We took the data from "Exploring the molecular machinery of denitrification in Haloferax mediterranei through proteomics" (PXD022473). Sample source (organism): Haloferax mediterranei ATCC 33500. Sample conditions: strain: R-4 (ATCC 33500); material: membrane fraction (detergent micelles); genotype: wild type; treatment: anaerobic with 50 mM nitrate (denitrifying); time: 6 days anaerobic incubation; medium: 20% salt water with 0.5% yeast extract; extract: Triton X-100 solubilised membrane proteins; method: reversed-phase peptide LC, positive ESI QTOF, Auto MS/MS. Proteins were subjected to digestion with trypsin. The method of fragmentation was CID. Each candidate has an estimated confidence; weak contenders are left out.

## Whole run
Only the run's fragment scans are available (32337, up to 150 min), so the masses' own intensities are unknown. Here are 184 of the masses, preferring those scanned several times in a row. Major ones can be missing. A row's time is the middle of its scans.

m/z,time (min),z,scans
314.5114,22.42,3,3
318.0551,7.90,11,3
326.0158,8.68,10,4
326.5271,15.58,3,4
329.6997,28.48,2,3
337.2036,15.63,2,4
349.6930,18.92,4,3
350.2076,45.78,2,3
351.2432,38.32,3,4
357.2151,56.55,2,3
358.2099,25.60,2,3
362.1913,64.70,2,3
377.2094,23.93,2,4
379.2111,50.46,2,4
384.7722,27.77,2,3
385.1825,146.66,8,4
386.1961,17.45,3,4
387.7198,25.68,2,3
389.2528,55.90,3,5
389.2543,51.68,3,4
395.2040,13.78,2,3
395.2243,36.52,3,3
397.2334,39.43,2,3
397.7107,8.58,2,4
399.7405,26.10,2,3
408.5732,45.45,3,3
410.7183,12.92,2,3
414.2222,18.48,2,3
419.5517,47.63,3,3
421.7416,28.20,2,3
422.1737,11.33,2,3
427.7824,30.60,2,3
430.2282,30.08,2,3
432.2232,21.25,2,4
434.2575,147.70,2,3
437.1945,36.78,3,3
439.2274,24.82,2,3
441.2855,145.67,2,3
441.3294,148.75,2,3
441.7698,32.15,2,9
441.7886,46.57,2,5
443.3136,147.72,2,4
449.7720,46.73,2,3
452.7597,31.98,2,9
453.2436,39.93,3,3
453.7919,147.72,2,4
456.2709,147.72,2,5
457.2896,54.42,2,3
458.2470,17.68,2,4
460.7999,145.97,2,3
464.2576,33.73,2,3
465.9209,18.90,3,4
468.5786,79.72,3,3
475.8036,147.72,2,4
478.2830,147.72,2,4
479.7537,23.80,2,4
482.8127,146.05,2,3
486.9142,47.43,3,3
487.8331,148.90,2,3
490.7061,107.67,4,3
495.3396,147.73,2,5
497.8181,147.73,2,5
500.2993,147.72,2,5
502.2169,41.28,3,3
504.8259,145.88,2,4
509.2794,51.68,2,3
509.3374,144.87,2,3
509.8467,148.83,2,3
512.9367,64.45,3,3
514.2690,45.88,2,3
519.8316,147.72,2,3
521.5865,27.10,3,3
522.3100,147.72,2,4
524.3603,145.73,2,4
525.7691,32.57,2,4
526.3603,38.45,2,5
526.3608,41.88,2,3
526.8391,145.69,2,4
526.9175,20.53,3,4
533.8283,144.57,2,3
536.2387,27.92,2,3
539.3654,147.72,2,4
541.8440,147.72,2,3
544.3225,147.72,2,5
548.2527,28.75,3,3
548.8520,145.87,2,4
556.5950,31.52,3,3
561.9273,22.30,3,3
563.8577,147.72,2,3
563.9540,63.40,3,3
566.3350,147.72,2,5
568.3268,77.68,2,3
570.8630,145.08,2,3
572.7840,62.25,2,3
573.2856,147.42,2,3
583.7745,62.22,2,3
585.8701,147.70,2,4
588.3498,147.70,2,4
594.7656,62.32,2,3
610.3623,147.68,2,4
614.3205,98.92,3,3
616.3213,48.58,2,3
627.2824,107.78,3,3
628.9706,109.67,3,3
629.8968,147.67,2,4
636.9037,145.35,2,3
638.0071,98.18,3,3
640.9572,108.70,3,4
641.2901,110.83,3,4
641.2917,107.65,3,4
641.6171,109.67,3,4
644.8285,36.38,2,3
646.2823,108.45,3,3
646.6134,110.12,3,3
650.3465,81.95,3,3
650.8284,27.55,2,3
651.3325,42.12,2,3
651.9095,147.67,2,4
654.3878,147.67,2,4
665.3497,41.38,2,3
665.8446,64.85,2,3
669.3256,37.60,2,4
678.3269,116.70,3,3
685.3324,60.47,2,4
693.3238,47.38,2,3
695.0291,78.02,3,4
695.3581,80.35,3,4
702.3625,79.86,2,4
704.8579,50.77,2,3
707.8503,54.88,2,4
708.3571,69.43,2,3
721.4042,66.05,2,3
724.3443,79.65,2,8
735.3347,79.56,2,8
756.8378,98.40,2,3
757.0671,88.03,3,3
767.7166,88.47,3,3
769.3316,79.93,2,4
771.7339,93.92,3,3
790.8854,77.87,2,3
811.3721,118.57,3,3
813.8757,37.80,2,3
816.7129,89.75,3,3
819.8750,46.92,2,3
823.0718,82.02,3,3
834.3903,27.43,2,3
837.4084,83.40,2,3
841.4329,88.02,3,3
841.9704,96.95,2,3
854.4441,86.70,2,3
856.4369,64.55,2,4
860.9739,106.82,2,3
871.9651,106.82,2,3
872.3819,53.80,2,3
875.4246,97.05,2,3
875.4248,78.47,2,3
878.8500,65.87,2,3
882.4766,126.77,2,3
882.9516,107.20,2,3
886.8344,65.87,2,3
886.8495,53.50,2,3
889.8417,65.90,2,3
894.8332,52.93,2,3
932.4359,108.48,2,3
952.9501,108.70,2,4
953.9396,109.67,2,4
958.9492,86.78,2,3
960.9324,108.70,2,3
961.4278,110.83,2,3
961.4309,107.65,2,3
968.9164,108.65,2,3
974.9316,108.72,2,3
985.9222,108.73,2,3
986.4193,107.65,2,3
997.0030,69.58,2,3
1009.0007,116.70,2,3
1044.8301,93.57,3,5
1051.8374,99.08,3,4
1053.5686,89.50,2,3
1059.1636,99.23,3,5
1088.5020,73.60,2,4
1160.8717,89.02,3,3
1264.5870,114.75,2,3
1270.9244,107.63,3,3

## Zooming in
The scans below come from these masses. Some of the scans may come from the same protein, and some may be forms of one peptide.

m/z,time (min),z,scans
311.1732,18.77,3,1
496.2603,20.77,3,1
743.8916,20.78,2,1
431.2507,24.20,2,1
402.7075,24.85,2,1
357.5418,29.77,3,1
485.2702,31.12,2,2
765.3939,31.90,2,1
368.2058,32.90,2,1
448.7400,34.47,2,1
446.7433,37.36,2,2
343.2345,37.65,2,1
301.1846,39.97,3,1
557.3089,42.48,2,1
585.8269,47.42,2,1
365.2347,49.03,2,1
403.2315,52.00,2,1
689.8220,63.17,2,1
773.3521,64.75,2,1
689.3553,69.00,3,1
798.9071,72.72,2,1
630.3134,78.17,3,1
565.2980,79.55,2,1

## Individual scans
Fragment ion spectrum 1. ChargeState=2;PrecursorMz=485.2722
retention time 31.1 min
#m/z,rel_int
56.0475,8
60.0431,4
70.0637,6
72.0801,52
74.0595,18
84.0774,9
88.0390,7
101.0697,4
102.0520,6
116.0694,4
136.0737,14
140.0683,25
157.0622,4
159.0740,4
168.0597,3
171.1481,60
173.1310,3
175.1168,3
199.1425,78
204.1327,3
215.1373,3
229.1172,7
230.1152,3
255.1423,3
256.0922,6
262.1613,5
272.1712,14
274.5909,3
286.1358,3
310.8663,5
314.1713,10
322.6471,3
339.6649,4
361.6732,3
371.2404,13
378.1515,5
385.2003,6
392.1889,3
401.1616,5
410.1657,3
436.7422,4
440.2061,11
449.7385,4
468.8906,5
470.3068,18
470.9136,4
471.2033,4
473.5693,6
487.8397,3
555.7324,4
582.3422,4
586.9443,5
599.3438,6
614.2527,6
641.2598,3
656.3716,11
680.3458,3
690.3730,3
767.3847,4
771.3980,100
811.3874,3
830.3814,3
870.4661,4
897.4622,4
Ion assignments: 70.0637 = Imm-P | 72.0801 = Imm-V | 88.0390 = Imm-D | 171.1481 = a(2)+ | 175.1168 = y(1)+ | 199.1425 = b(2)+ | 229.1172 = internal EV | 255.1423 = y(2)-NH3+ | 272.1712 = y(2)+ | 314.1713 = b(3)+ | 371.2404 = y(3)+ | 470.3068 = y(4)+ | 599.3438 = y(5)+ | 656.3716 = y(6)+ | 771.3980 = y(7)+ | 870.4661 = y(8)+
Peptide: VVDGEVVPR, probability 99%
Protein: 2-oxo acid dehydrogenase subunit E2 (pdhC, I3R8Q8)

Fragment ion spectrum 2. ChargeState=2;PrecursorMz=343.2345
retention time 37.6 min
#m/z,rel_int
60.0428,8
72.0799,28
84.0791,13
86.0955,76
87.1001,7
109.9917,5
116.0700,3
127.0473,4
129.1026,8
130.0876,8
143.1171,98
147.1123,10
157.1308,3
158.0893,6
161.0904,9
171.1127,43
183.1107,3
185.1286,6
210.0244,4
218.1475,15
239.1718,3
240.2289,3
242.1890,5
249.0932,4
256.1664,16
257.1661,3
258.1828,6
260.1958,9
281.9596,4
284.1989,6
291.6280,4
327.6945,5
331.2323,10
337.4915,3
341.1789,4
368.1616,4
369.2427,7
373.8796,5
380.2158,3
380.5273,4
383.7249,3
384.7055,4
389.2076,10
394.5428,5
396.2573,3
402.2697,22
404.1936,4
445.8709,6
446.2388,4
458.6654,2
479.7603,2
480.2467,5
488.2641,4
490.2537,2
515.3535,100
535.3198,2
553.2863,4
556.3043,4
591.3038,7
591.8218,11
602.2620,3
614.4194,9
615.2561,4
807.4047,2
Ion assignments: 72.0799 = Imm-V | 84.0791 = Imm-K-NH3 | 86.0955 = Imm-L/I | 87.1001 = Imm-L/I isotope | 129.1026 = y(1)-H2O+ | 130.0876 = y(1)-NH3+ | 143.1171 = a(2)+ | 147.1123 = y(1)+ | 171.1127 = b(2)+ | 185.1286 = internal IA | 256.1664 = internal IAA | 258.1828 = y(5)++ | 260.1958 = y(2)+ | 284.1989 = b(3)+ | 331.2323 = y(3)+ | 402.2697 = y(4)+ | 515.3535 = y(5)+ | 614.4194 = y(6)+
Peptide: AVIAALK, probability 99%
Protein: 2-oxo acid dehydrogenase subunit E2 (pdhC, I3R8Q8)

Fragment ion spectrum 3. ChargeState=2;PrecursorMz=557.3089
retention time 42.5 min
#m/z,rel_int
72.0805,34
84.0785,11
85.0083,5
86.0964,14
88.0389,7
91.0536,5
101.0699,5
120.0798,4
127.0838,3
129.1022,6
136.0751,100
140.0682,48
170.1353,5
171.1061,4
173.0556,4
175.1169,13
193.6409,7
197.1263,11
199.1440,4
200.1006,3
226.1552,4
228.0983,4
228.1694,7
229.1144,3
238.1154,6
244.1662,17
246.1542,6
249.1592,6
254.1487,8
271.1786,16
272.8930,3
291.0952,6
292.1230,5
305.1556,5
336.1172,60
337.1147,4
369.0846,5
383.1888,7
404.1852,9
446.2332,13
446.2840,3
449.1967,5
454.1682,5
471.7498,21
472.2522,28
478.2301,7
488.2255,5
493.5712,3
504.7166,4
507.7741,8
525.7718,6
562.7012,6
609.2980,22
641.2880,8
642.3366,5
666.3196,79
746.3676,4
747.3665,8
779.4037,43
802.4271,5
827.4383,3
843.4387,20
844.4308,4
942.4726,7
Ion assignments: 72.0805 = Imm-V | 86.0964 = Imm-L/I | 88.0389 = Imm-D | 129.1022 = y(1)-H2O+ | 226.1552 = y(2)-H2O+ | 244.1662 = y(2)+ | 254.1487 = b(2)-NH3+ | 271.1786 = b(2)+ | 383.1888 = b(3)-NH3+ | 488.2255 = y(4)+ | 507.7741 = y(8)++ | 843.4387 = y(7)+
Peptide: VK[Carbamyl]ELLEDPK, probability 40%; alternatively another sequence or form, probability 60%
Protein: 2-oxo acid dehydrogenase subunit E2 (pdhC, I3R8Q8), if the peptide is right

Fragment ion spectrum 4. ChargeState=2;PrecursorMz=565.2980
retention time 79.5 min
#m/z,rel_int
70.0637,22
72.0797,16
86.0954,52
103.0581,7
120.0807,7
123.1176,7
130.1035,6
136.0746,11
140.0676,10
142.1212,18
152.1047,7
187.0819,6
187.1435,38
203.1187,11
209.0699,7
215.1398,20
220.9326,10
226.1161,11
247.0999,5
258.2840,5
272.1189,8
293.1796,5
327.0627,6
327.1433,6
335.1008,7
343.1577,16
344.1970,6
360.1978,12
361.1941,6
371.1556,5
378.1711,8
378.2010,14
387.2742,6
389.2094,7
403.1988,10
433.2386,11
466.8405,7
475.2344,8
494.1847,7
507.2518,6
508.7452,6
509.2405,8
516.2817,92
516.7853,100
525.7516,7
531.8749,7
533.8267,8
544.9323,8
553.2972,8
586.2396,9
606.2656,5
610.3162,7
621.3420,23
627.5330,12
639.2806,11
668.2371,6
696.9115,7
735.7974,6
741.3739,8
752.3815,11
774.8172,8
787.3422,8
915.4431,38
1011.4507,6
Ion assignments: 70.0637 = Imm-P | 72.0797 = Imm-V | 86.0954 = Imm-L/I | 120.0807 = Imm-F | 136.0746 = Imm-Y | 187.1435 = a(2)+ | 215.1398 = b(2)+ | 344.1970 = internal PFV | 378.2010 = b(3)+ | 475.2344 = internal MPFV | 508.7452 = y(8)++ | 509.2405 = b(4)+ | 621.3420 = y(5)+ | 752.3815 = y(6)+ | 915.4431 = y(7)+
Peptide: LTYMPFVMK, probability 90%
Protein: 2-oxo acid dehydrogenase subunit E2 (pdhC, I3R8Q8)

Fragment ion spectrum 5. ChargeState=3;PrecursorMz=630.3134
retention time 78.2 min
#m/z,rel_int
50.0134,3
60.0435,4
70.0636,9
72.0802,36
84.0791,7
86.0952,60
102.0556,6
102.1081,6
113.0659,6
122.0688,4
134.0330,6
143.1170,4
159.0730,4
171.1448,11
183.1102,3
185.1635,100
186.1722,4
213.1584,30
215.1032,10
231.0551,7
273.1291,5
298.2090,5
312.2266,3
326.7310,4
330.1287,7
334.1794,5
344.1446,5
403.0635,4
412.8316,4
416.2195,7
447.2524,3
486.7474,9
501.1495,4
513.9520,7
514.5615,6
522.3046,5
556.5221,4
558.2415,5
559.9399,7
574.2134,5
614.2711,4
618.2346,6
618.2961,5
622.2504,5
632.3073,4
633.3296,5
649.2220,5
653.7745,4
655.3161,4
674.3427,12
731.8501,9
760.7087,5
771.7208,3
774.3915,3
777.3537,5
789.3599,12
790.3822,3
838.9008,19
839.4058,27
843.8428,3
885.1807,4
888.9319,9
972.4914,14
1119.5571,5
Ion assignments: 70.0636 = Imm-P | 72.0802 = Imm-V | 86.0952 = Imm-L/I | 185.1635 = a(2)+ | 213.1584 = b(2)+ | 215.1032 = internal VD | 312.2266 = b(3)+ | 330.1287 = internal VDD | 344.1446 = internal DDL | 486.7474 = y(8)++ | 522.3046 = y(4)+ | 674.3427 = y(11)++ | 731.8501 = y(12)++ | 774.3915 = y(6)+ | 789.3599 = y(13)++ | 838.9008 = y(14)++ | 839.4058 = y(14)++ isotope | 972.4914 = y(8)+ | 1119.5571 = y(9)+
Peptide: IVVDDLDFPTDHYAIR, probability 90%
Protein: Kynureninase (kynU, I3R7I8)

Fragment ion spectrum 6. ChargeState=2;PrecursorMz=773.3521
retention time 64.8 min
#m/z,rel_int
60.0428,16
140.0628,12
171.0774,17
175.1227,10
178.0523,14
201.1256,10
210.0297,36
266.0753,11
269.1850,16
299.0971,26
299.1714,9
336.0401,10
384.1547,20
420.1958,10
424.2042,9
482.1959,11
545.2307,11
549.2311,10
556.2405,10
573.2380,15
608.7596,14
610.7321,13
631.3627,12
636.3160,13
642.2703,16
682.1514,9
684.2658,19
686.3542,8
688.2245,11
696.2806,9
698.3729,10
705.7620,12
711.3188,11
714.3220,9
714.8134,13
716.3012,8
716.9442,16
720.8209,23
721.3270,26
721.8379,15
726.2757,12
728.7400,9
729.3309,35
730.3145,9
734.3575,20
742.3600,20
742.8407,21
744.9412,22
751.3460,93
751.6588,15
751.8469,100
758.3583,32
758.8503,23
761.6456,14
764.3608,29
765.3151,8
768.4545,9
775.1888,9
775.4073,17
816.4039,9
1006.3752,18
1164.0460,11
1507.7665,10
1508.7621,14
Ion assignments: nothing assigned
Peptide: unknown

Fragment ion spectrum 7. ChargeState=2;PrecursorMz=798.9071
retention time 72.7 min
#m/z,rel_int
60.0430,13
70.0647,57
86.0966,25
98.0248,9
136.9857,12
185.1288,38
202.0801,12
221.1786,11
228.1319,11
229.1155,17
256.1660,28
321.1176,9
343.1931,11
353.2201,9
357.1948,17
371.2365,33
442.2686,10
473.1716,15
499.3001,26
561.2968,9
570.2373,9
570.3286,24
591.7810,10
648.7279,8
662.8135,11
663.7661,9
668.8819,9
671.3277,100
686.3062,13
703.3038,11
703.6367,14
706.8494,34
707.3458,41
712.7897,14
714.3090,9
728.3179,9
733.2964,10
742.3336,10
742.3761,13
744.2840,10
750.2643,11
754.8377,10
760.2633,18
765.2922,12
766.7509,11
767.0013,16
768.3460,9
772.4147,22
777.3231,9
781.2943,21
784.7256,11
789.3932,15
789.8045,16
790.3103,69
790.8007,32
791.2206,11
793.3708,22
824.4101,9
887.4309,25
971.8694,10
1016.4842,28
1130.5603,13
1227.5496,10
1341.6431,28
Ion assignments: 70.0647 = Imm-P | 86.0966 = Imm-L/I | 185.1288 = b(2)+ | 256.1660 = b(3)+ | 353.2201 = b(4)+ | 371.2365 = y(3)+ | 442.2686 = y(4)+ | 499.3001 = y(5)+ | 570.2373 = internal PDLED | 570.3286 = y(6)+ | 662.8135 = y(13)-NH3++ | 671.3277 = y(13)++ | 706.8494 = y(14)++ | 707.3458 = y(14)++ isotope | 742.3761 = y(15)++ | 772.4147 = y(8)+ | 887.4309 = y(9)+ | 1016.4842 = y(10)+ | 1227.5496 = y(12)-NH3+ | 1341.6431 = y(13)+
Peptide: IAAPDLEDAMAGAPVR, probability 99%
Protein: Probable translation initiation factor IF-2 (tif5B, I3R688)

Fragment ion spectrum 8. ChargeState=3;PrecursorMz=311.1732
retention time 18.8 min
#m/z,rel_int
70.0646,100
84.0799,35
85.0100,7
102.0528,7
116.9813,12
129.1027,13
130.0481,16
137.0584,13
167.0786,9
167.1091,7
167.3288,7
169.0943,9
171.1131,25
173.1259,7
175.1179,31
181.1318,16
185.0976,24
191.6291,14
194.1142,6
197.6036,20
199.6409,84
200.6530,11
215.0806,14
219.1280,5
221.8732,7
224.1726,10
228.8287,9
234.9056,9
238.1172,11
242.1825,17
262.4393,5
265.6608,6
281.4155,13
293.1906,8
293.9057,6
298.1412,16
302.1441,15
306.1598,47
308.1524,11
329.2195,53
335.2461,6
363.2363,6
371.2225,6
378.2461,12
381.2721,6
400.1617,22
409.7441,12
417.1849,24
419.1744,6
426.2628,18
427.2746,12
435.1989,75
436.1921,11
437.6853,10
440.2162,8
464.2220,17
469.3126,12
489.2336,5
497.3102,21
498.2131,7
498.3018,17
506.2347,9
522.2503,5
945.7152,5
Ion assignments: 70.0646 = Imm-P | 84.0799 = Imm-K-NH3 | 102.0528 = Imm-E | 175.1179 = y(1)+ | 224.1726 = b(2)-H2O+ | 242.1825 = b(2)+ | 302.1441 = y(5)++ | 306.1598 = y(2)+ | 329.2195 = b(3)+ | 417.1849 = y(3)-H2O+ | 426.2628 = b(4)+ | 435.1989 = y(3)+ | 469.3126 = a(5)+ | 497.3102 = b(5)+ | 506.2347 = y(4)+
Peptide: KISPAEMR, probability 99%
Protein: 2-oxo acid dehydrogenase subunit E2 (pdhC, I3R8Q8)

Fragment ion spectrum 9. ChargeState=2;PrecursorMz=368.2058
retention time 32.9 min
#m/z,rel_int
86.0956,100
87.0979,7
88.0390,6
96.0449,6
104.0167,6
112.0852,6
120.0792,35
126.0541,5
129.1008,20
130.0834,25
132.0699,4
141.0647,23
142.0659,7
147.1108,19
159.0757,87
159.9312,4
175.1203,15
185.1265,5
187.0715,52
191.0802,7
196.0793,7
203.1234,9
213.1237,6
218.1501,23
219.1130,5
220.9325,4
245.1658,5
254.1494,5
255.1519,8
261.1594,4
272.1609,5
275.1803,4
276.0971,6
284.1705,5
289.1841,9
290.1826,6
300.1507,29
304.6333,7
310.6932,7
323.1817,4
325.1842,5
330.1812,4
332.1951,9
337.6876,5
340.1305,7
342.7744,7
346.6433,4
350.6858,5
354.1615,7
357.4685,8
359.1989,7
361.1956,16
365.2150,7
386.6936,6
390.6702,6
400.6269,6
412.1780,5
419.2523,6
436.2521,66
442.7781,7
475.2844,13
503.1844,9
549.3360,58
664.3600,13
Ion assignments: 86.0956 = Imm-L/I | 87.0979 = Imm-L/I isotope | 88.0390 = Imm-D | 120.0792 = Imm-F | 129.1008 = y(1)-H2O+ | 130.0834 = y(1)-NH3+ | 147.1108 = y(1)+ | 159.0757 = a(2)+ | 185.1265 = internal LA | 187.0715 = b(2)+ | 218.1501 = y(2)+ | 219.1130 = internal AF | 272.1609 = a(3)+ | 300.1507 = b(3)+ | 332.1951 = internal LAF | 359.1989 = p-H2O++ | 365.2150 = y(3)+ | 436.2521 = y(4)+ | 549.3360 = y(5)+ | 664.3600 = y(6)+
Peptide: ADLAFAK, probability 99%
Protein: Uncharacterized protein (E6P09_10525, A0A4P8P512)

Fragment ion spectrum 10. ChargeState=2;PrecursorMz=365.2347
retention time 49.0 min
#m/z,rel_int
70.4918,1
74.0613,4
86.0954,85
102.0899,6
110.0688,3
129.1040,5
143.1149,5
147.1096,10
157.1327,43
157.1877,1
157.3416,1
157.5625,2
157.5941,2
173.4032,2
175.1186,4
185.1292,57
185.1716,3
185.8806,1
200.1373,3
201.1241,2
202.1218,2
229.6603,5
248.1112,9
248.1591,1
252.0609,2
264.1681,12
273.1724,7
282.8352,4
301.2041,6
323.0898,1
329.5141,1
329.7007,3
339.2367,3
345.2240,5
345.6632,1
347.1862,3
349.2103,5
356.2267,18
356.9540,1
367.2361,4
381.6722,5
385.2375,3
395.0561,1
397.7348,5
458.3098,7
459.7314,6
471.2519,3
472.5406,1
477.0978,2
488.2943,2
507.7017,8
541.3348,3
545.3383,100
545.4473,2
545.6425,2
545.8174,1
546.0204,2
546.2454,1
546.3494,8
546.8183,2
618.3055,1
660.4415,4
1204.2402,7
Ion assignments: nothing assigned
Peptide: no peptide assigned

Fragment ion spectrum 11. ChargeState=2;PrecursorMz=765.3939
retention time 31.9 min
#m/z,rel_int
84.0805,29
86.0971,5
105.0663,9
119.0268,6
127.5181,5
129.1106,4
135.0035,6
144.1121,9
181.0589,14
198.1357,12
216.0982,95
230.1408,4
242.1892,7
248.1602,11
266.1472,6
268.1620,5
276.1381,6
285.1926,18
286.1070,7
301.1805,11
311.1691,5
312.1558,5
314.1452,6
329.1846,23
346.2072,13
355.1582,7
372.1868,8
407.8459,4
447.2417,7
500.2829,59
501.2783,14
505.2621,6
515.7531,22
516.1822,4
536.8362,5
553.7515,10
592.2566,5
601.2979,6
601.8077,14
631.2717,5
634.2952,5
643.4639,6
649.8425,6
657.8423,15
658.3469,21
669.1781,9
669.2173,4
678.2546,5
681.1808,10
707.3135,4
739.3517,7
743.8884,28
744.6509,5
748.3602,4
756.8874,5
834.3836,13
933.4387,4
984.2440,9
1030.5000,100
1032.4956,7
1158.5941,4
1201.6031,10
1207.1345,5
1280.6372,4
Ion assignments: 84.0805 = Imm-K-NH3 | 86.0971 = Imm-L/I | 216.0982 = b(2)+ | 248.1602 = y(2)+ | 285.1926 = internal LK[Carbamyl] | 311.1691 = b(3)-H2O+ | 312.1558 = b(3)-NH3+ | 329.1846 = b(3)+ | 500.2829 = b(4)+ | 505.2621 = y(4)+ | 515.7531 = y(9)++ | 601.2979 = y(10)++ | 634.2952 = y(5)+ | 657.8423 = y(11)++ | 658.3469 = y(11)++ isotope | 756.8874 = p-NH3++ | 834.3836 = y(7)+ | 933.4387 = y(8)+ | 1030.5000 = y(9)+ | 1201.6031 = y(10)+
Peptide: SQLK[Carbamyl]PVAEEQETK, probability 90%
Protein: 2-oxo acid dehydrogenase subunit E2 (pdhC, I3R8Q8)

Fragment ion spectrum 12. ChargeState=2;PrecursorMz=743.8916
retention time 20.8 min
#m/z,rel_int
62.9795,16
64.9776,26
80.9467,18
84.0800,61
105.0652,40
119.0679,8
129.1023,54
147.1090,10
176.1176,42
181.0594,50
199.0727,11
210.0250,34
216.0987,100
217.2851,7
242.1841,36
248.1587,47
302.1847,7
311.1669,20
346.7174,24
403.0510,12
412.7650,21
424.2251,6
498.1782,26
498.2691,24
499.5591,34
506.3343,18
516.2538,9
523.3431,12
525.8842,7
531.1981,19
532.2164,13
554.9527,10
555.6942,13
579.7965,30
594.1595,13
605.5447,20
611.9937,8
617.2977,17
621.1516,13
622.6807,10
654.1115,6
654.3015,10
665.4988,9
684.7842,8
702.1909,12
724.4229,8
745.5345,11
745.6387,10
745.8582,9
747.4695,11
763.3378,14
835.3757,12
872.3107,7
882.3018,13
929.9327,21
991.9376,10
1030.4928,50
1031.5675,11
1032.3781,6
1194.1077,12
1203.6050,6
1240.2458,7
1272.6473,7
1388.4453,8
Compared with scan 11, the neutral mass is about 43.00 Da lighter. The peaks in common include that scan's b(2)+, y(2)+ and y(9)+. Moved by the same mass, divided by the ion's charge: that scan's y(10)++ to 579.7965.
Ion assignments: 84.0800 = Imm-K-NH3 | 129.1023 = y(1)-H2O+ | 147.1090 = y(1)+ | 199.0727 = b(2)-NH3+ | 216.0987 = b(2)+ | 248.1587 = y(2)+ | 311.1669 = b(3)-H2O+ | 579.7965 = y(10)++ | 654.3015 = internal PVAEEQ | 724.4229 = b(7)+ | 763.3378 = y(6)+ | 1030.4928 = y(9)+
Peptide: SQLKPVAEEQETK, probability 90%
Protein: 2-oxo acid dehydrogenase subunit E2 (pdhC, I3R8Q8)

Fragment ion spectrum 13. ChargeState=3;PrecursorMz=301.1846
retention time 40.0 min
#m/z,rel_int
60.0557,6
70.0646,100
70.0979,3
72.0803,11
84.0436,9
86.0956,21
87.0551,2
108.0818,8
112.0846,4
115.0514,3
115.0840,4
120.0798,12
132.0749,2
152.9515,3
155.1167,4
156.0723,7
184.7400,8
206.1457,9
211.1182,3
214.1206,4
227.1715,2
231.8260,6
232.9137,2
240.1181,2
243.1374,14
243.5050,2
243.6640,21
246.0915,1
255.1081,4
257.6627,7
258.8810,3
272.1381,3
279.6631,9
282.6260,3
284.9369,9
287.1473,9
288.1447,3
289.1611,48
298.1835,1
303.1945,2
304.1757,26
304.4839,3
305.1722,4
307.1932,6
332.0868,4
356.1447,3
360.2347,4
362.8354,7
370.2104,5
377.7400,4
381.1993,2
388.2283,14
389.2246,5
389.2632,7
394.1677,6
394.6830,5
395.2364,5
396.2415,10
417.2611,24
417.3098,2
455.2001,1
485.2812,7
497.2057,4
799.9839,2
Ion assignments: 70.0646 = Imm-P | 72.0803 = Imm-V | 86.0956 = Imm-L/I | 87.0551 = Imm-N | 120.0798 = Imm-F | 257.6627 = b(4)++ | 272.1381 = y(2)-NH3+ | 287.1473 = b(2)-NH3+ | 289.1611 = y(2)+ | 304.1757 = b(2)+ | 307.1932 = b(5)++ | 377.7400 = y(6)++ | 388.2283 = y(3)+ | 389.2632 = a(3)+ | 417.2611 = b(3)+ | 485.2812 = y(4)+
Peptide: FRIPVNR, probability 98%
Protein: Photosystem reaction center subunit H (HFX_2057, I3R689)

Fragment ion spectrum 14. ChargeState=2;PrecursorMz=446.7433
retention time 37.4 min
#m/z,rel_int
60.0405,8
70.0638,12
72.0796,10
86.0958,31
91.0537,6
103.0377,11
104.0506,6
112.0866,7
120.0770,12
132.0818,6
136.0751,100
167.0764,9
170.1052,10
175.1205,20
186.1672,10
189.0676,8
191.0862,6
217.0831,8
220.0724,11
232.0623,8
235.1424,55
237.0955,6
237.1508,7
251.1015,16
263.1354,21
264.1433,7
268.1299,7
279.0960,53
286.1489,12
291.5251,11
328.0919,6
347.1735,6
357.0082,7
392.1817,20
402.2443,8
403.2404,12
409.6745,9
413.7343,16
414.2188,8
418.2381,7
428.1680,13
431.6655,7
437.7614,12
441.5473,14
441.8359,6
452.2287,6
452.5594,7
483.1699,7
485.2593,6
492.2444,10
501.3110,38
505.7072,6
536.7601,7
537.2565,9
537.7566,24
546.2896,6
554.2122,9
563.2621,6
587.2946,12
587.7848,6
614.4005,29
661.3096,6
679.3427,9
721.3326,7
Ion assignments: 72.0796 = Imm-V | 86.0958 = Imm-L/I | 112.0866 = Imm-R-NH3 | 136.0751 = Imm-Y | 175.1205 = y(1)+ | 251.1015 = a(2)+ | 279.0960 = b(2)+ | 286.1489 = y(2)-NH3+ | 392.1817 = b(3)+ | 402.2443 = y(3)+ | 501.3110 = y(4)+ | 614.4005 = y(5)+
Peptide: DYIVVQR, probability 90%
Protein: Photosystem reaction center subunit H (HFX_2057, I3R689)

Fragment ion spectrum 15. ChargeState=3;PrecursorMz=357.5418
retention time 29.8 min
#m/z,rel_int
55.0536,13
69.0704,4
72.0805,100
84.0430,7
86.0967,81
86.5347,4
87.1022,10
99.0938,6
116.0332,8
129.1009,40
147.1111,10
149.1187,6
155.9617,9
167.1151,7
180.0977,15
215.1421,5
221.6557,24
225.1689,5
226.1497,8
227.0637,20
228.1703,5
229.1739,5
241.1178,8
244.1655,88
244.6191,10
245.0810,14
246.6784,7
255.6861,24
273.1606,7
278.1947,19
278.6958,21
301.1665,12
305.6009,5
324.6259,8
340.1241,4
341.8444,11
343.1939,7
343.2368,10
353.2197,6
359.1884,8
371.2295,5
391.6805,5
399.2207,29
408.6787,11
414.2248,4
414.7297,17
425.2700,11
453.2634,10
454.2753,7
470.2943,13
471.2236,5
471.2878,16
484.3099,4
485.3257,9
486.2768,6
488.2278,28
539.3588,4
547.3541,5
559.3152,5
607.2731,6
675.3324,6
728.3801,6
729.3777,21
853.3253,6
Ion assignments: 72.0805 = Imm-V | 84.0430 = Imm-E-H2O | 86.0967 = Imm-L/I | 129.1009 = y(1)-H2O+ | 147.1111 = y(1)+ | 180.0977 = y(3)++ | 228.1703 = b(2)+ | 244.1655 = y(2)+ | 244.6191 = y(4)++ | 301.1665 = y(5)++ | 359.1884 = y(3)+ | 414.2248 = b(7)++ | 453.2634 = b(4)-NH3+ | 470.2943 = b(4)+ | 484.3099 = internal KELL | 486.2768 = y(8)++ | 488.2278 = y(4)+
Peptide: VKELLEDPK, probability 99%
Protein: 2-oxo acid dehydrogenase subunit E2 (pdhC, I3R8Q8)

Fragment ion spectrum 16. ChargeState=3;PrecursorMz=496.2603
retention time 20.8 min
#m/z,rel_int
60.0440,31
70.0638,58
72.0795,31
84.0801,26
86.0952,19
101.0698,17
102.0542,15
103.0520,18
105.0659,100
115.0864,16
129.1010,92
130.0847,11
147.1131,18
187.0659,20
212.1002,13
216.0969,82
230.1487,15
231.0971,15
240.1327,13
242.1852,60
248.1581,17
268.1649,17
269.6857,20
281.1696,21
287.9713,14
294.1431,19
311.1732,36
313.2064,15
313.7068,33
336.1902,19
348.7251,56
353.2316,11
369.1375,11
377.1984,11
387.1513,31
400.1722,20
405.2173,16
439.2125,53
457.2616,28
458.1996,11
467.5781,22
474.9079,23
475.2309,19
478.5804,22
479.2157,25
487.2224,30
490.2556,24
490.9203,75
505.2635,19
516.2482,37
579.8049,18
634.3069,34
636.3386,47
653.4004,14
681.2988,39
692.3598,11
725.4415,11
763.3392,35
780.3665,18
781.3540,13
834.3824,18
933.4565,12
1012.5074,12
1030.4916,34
Same neutral mass as scan 12, in a different charge state and at about the same time. The peaks in common include that scan's b(2)+, y(1)+, y(2)+, y(6)+, y(9)+ and y(10)++.
Ion assignments: 60.0440 = a(1)+ | 70.0638 = Imm-P | 72.0795 = Imm-V | 84.0801 = Imm-K-NH3 | 86.0952 = Imm-L/I | 101.0698 = Imm-Q | 102.0542 = Imm-E | 129.1010 = y(1)-H2O+ | 130.0847 = y(1)-NH3+ | 147.1131 = y(1)+ | 216.0969 = b(2)+ | 230.1487 = y(2)-H2O+ | 248.1581 = y(2)+ | 268.1649 = internal PVA | 311.1732 = b(3)-H2O+ | 369.1375 = internal EEQ-H2O | 377.1984 = y(3)+ | 387.1513 = internal EEQ | 490.2556 = p-H2O+++ | 505.2635 = y(4)+ | 579.8049 = y(10)++ | 634.3069 = y(5)+ | 636.3386 = y(11)++ | 653.4004 = b(6)+ | 763.3392 = y(6)+ | 834.3824 = y(7)+ | 933.4565 = y(8)+ | 1012.5074 = y(9)-H2O+ | 1030.4916 = y(9)+
Peptide: SQLKPVAEEQETK, probability 90%
Protein: 2-oxo acid dehydrogenase subunit E2 (pdhC, I3R8Q8)

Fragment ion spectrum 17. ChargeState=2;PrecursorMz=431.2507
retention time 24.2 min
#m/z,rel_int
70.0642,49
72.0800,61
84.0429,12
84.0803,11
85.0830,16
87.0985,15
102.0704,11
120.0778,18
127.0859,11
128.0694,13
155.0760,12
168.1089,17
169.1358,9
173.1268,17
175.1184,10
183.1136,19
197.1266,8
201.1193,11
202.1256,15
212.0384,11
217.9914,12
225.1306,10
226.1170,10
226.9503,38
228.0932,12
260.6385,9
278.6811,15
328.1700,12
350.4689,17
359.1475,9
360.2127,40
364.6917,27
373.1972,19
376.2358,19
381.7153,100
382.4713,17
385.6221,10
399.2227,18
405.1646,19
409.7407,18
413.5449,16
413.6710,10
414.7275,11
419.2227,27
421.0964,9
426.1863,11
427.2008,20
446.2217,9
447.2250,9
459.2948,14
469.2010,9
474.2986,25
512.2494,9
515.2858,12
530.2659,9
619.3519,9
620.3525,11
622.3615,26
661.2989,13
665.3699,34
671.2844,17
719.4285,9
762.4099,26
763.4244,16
Ion assignments: 70.0642 = Imm-P | 72.0800 = Imm-V | 84.0803 = Imm-K-NH3 | 175.1184 = y(1)+ | 360.2127 = y(6)++ | 459.2948 = y(4)+ | 622.3615 = y(5)+ | 719.4285 = y(6)+
Peptide: [Carbamyl]-VPYKGVR, probability 60%; alternatively VPYK[Carbamyl]GVR, probability 20%; alternatively another sequence or form, probability 20%
Protein: 2-oxo acid dehydrogenase subunit E2 (pdhC, I3R8Q8), if the peptide is right

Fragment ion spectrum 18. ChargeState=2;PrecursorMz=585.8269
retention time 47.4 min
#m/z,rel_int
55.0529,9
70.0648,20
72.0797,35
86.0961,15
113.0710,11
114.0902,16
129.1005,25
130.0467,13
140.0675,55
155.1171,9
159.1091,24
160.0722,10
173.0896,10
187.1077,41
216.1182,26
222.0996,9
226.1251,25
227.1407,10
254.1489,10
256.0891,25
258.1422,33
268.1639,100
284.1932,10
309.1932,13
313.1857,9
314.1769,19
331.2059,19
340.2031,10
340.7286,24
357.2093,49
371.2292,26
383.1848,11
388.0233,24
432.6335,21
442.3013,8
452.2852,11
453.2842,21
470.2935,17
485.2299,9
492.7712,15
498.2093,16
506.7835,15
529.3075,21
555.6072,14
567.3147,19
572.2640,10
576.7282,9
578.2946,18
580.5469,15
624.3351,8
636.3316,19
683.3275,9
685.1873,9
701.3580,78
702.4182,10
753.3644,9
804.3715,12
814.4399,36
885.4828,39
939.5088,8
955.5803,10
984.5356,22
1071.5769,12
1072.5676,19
Ion assignments: 70.0648 = Imm-P | 72.0797 = Imm-V | 86.0961 = Imm-L/I | 187.1077 = b(2)+ | 258.1422 = internal SVA | 268.1639 = b(3)-H2O+ | 284.1932 = internal VAI | 314.1769 = y(3)-NH3+ | 331.2059 = y(3)+ | 357.2093 = b(4)+ | 371.2292 = internal SVAI | 442.3013 = a(5)+ | 452.2852 = b(5)-H2O+ | 470.2935 = b(5)+ | 492.7712 = y(10)++ | 529.3075 = y(5)+ | 567.3147 = b(6)-H2O+ | 624.3351 = b(7)-H2O+ | 701.3580 = y(7)+ | 814.4399 = y(8)+ | 885.4828 = y(9)+ | 939.5088 = b(10)+ | 984.5356 = y(10)+ | 1071.5769 = y(11)+
Peptide: VSVAIDGPTVGR, probability 99%
Protein: Probable translation initiation factor IF-2 (tif5B, I3R688)

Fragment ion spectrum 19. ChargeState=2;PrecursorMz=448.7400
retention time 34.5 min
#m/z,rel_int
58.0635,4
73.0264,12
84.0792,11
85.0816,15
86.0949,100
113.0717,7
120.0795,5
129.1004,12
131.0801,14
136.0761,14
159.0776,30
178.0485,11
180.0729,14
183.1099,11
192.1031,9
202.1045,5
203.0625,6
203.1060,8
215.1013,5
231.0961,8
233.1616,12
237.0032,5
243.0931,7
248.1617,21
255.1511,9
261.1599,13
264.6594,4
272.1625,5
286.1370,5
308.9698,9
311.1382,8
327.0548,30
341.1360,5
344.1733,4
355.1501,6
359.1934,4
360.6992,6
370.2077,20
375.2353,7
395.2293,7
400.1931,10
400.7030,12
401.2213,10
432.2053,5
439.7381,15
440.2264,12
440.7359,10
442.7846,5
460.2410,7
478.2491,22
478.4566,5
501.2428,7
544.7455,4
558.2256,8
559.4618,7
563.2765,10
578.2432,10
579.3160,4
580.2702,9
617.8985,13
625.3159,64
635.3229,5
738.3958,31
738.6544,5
Ion assignments: 86.0949 = Imm-L/I | 120.0795 = Imm-F | 131.0801 = a(2)+ | 159.0776 = b(2)+ | 231.0961 = internal TE | 248.1617 = y(2)+ | 261.1599 = internal IF | 272.1625 = b(3)+ | 359.1934 = y(3)-H2O+ | 360.6992 = y(6)-H2O++ | 401.2213 = b(4)-H2O+ | 439.7381 = p-H2O++ | 440.2264 = p-NH3++ | 460.2410 = y(4)-H2O+ | 478.2491 = y(4)+ | 625.3159 = y(5)+ | 738.3958 = y(6)+
Peptide: GTIFTETK, probability 95%
Protein: Uncharacterized protein (E6P09_10525, A0A4P8P512)

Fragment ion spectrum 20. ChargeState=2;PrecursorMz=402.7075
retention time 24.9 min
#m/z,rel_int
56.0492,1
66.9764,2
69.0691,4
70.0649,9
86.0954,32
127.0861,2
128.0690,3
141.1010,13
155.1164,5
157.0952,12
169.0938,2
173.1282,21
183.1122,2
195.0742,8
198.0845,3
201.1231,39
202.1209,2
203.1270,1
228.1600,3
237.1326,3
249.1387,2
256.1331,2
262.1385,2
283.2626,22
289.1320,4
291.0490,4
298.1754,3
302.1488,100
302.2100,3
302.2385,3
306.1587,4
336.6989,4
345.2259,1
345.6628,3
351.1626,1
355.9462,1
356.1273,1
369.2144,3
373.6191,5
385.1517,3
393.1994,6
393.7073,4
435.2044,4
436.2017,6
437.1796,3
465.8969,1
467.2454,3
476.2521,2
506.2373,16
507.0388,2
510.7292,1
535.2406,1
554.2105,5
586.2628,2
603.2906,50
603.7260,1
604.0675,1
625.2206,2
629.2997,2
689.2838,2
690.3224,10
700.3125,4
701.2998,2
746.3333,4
Ion assignments: 70.0649 = Imm-P | 86.0954 = Imm-L/I | 173.1282 = a(2)+ | 183.1122 = b(2)-H2O+ | 201.1231 = b(2)+ | 289.1320 = y(2)-NH3+ | 298.1754 = b(3)+ | 302.1488 = y(5)++ | 306.1587 = y(2)+ | 345.6628 = y(6)++ | 369.2144 = b(4)+ | 393.1994 = p-H2O++ | 435.2044 = y(3)+ | 506.2373 = y(4)+ | 586.2628 = y(5)-NH3+ | 603.2906 = y(5)+ | 629.2997 = b(6)+ | 690.3224 = y(6)+
Peptide: ISPAEMR isolated at M+1, probability 99%
Protein: 2-oxo acid dehydrogenase subunit E2 (pdhC, I3R8Q8)

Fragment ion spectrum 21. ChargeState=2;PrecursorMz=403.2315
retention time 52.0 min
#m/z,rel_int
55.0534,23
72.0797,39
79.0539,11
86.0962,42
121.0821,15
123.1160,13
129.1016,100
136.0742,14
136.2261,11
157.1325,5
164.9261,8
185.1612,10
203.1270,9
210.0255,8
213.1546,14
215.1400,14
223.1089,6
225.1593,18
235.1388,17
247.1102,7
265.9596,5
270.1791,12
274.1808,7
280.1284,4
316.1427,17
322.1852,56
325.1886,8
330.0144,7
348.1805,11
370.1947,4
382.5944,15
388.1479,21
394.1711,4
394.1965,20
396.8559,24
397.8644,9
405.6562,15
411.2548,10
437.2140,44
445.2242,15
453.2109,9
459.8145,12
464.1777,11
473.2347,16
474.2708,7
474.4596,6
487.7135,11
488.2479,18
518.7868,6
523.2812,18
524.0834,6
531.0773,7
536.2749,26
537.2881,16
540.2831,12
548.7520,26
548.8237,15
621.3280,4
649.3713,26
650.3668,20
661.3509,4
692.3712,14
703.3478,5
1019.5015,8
Ion assignments: 72.0797 = Imm-V | 86.0962 = Imm-L/I | 129.1016 = a(2)+ | 270.1791 = b(3)+ | 322.1852 = y(2)+ | 325.1886 = y(5)++ | 437.2140 = y(3)+ | 536.2749 = y(4)+ | 649.3713 = y(5)+
Peptide: GVIVDFR, probability 50%; alternatively another sequence or form, probability 50%
Protein: Kynureninase (kynU, I3R7I8), if the peptide is right

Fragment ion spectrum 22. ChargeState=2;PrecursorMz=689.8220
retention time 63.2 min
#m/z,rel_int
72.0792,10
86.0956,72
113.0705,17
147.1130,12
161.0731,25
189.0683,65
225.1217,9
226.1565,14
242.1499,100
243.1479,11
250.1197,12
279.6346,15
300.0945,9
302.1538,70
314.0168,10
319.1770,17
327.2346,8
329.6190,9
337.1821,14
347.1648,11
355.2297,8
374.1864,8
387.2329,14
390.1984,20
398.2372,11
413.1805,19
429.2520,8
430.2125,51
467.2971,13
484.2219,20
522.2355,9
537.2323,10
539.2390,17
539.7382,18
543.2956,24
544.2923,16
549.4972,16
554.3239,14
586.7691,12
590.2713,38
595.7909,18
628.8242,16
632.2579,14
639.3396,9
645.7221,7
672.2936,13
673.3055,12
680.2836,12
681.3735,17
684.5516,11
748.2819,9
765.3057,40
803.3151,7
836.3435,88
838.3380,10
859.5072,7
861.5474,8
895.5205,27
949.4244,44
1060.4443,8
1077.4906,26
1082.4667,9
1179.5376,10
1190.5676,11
Ion assignments: 86.0956 = Imm-L/I | 147.1130 = y(1)+ | 161.0731 = a(2)+ | 189.0683 = b(2)+ | 242.1499 = internal LQ | 302.1538 = b(3)+ | 390.1984 = y(3)+ | 413.1805 = b(4)-NH3+ | 430.2125 = b(4)+ | 539.2390 = y(9)++ | 539.7382 = y(9)++ isotope | 543.2956 = b(5)+ | 595.7909 = y(10)++ | 748.2819 = y(6)-NH3+ | 765.3057 = y(6)+ | 836.3435 = y(7)+ | 949.4244 = y(8)+ | 1060.4443 = y(9)-NH3+ | 1077.4906 = y(9)+ | 1190.5676 = y(10)+
Peptide: GMLQLADEMNEK, probability 99%
Protein: 2-oxo acid dehydrogenase subunit E2 (pdhC, I3R8Q8)

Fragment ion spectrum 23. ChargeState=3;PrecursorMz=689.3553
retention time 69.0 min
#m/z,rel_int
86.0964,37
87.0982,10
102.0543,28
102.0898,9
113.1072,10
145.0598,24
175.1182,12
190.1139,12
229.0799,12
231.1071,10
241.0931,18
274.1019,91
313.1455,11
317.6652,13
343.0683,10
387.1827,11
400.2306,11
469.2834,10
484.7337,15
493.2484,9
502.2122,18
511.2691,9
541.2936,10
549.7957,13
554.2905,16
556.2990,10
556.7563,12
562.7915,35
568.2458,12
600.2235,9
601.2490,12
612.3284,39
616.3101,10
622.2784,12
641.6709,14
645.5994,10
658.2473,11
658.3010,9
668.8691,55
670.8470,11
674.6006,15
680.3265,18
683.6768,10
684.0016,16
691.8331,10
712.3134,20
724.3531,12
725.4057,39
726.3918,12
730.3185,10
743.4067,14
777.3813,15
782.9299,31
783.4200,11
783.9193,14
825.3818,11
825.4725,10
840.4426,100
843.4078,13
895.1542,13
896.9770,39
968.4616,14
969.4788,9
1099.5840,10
Ion assignments: 86.0964 = Imm-L/I | 102.0543 = Imm-E | 145.0598 = b(2)+ | 175.1182 = y(1)+ | 274.1019 = b(3)+ | 387.1827 = b(4)+ | 400.2306 = y(4)+ | 502.2122 = b(5)+ | 549.7957 = b(10)++ | 554.2905 = y(10)-NH3++ | 562.7915 = y(10)++ | 612.3284 = y(11)++ | 668.8691 = y(12)++ | 683.6768 = p-NH3+++ | 712.3134 = b(7)-H2O+ | 725.4057 = y(13)++ | 730.3185 = b(7)+ | 782.9299 = y(14)++ | 840.4426 = y(15)++ | 843.4078 = b(8)+ | 896.9770 = y(16)++ | 968.4616 = y(9)+
Peptide: SGELDDLLVRPNEEVAPGR, probability 99%
Protein: Photosystem reaction center subunit H (HFX_2057, I3R689)

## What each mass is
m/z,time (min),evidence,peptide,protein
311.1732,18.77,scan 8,KISPAEMR,pdhC
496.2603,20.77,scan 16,SQLKPVAEEQETK,pdhC
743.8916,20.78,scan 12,SQLKPVAEEQETK,pdhC
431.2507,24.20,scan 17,[Carbamyl]-VPYKGVR (uncertain),"pdhC, if the peptide is right"
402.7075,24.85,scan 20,ISPAEMR isolated at M+1,pdhC
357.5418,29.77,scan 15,VKELLEDPK,pdhC
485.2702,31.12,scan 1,VVDGEVVPR,pdhC
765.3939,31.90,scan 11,SQLK[Carbamyl]PVAEEQETK,pdhC
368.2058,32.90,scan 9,ADLAFAK,Uncharacterized protein (A0A4P8P512)
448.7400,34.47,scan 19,GTIFTETK,Uncharacterized protein (A0A4P8P512)
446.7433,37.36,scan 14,DYIVVQR,Photosystem reaction center subunit H (I3R689)
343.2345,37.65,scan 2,AVIAALK,pdhC
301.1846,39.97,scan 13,FRIPVNR,Photosystem reaction center subunit H (I3R689)
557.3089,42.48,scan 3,VK[Carbamyl]ELLEDPK (only a guess),"pdhC, if the peptide is right"
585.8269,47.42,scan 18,VSVAIDGPTVGR,tif5B
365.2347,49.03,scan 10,not assigned,-
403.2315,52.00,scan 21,GVIVDFR (only a guess),"kynU, if the peptide is right"
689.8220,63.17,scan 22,GMLQLADEMNEK,pdhC
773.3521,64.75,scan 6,not assigned,-
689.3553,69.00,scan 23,SGELDDLLVRPNEEVAPGR,Photosystem reaction center subunit H (I3R689)
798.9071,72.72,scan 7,IAAPDLEDAMAGAPVR,tif5B
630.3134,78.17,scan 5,IVVDDLDFPTDHYAIR,kynU
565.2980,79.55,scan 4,LTYMPFVMK,pdhC

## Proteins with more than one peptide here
- Scans 1, 2, 4, 8, 11, 12, 15, 16, 20 and 22: 8 peptides of 2-oxo acid dehydrogenase subunit E2 (pdhC, I3R8Q8). These scans cover residues 313-341, 387-398, 406-413, 453-461 and 487-495 of its 500 residues. Scans 3 and 17 may belong here too.
- Scans 7 and 18: 2 peptides of Probable translation initiation factor IF-2 (tif5B, I3R688). These scans cover residues 317-332 and 537-548 of its 600 residues.
- Scans 9 and 19: 2 peptides of Uncharacterized protein (E6P09_10525, A0A4P8P512). These scans cover residues 96-102 and 127-134 of its 254 residues.
- Scans 13, 14 and 23: 3 peptides of Photosystem reaction center subunit H (HFX_2057, I3R689). These scans cover residues 34-52, 63-69 and 75-81 of its 81 residues.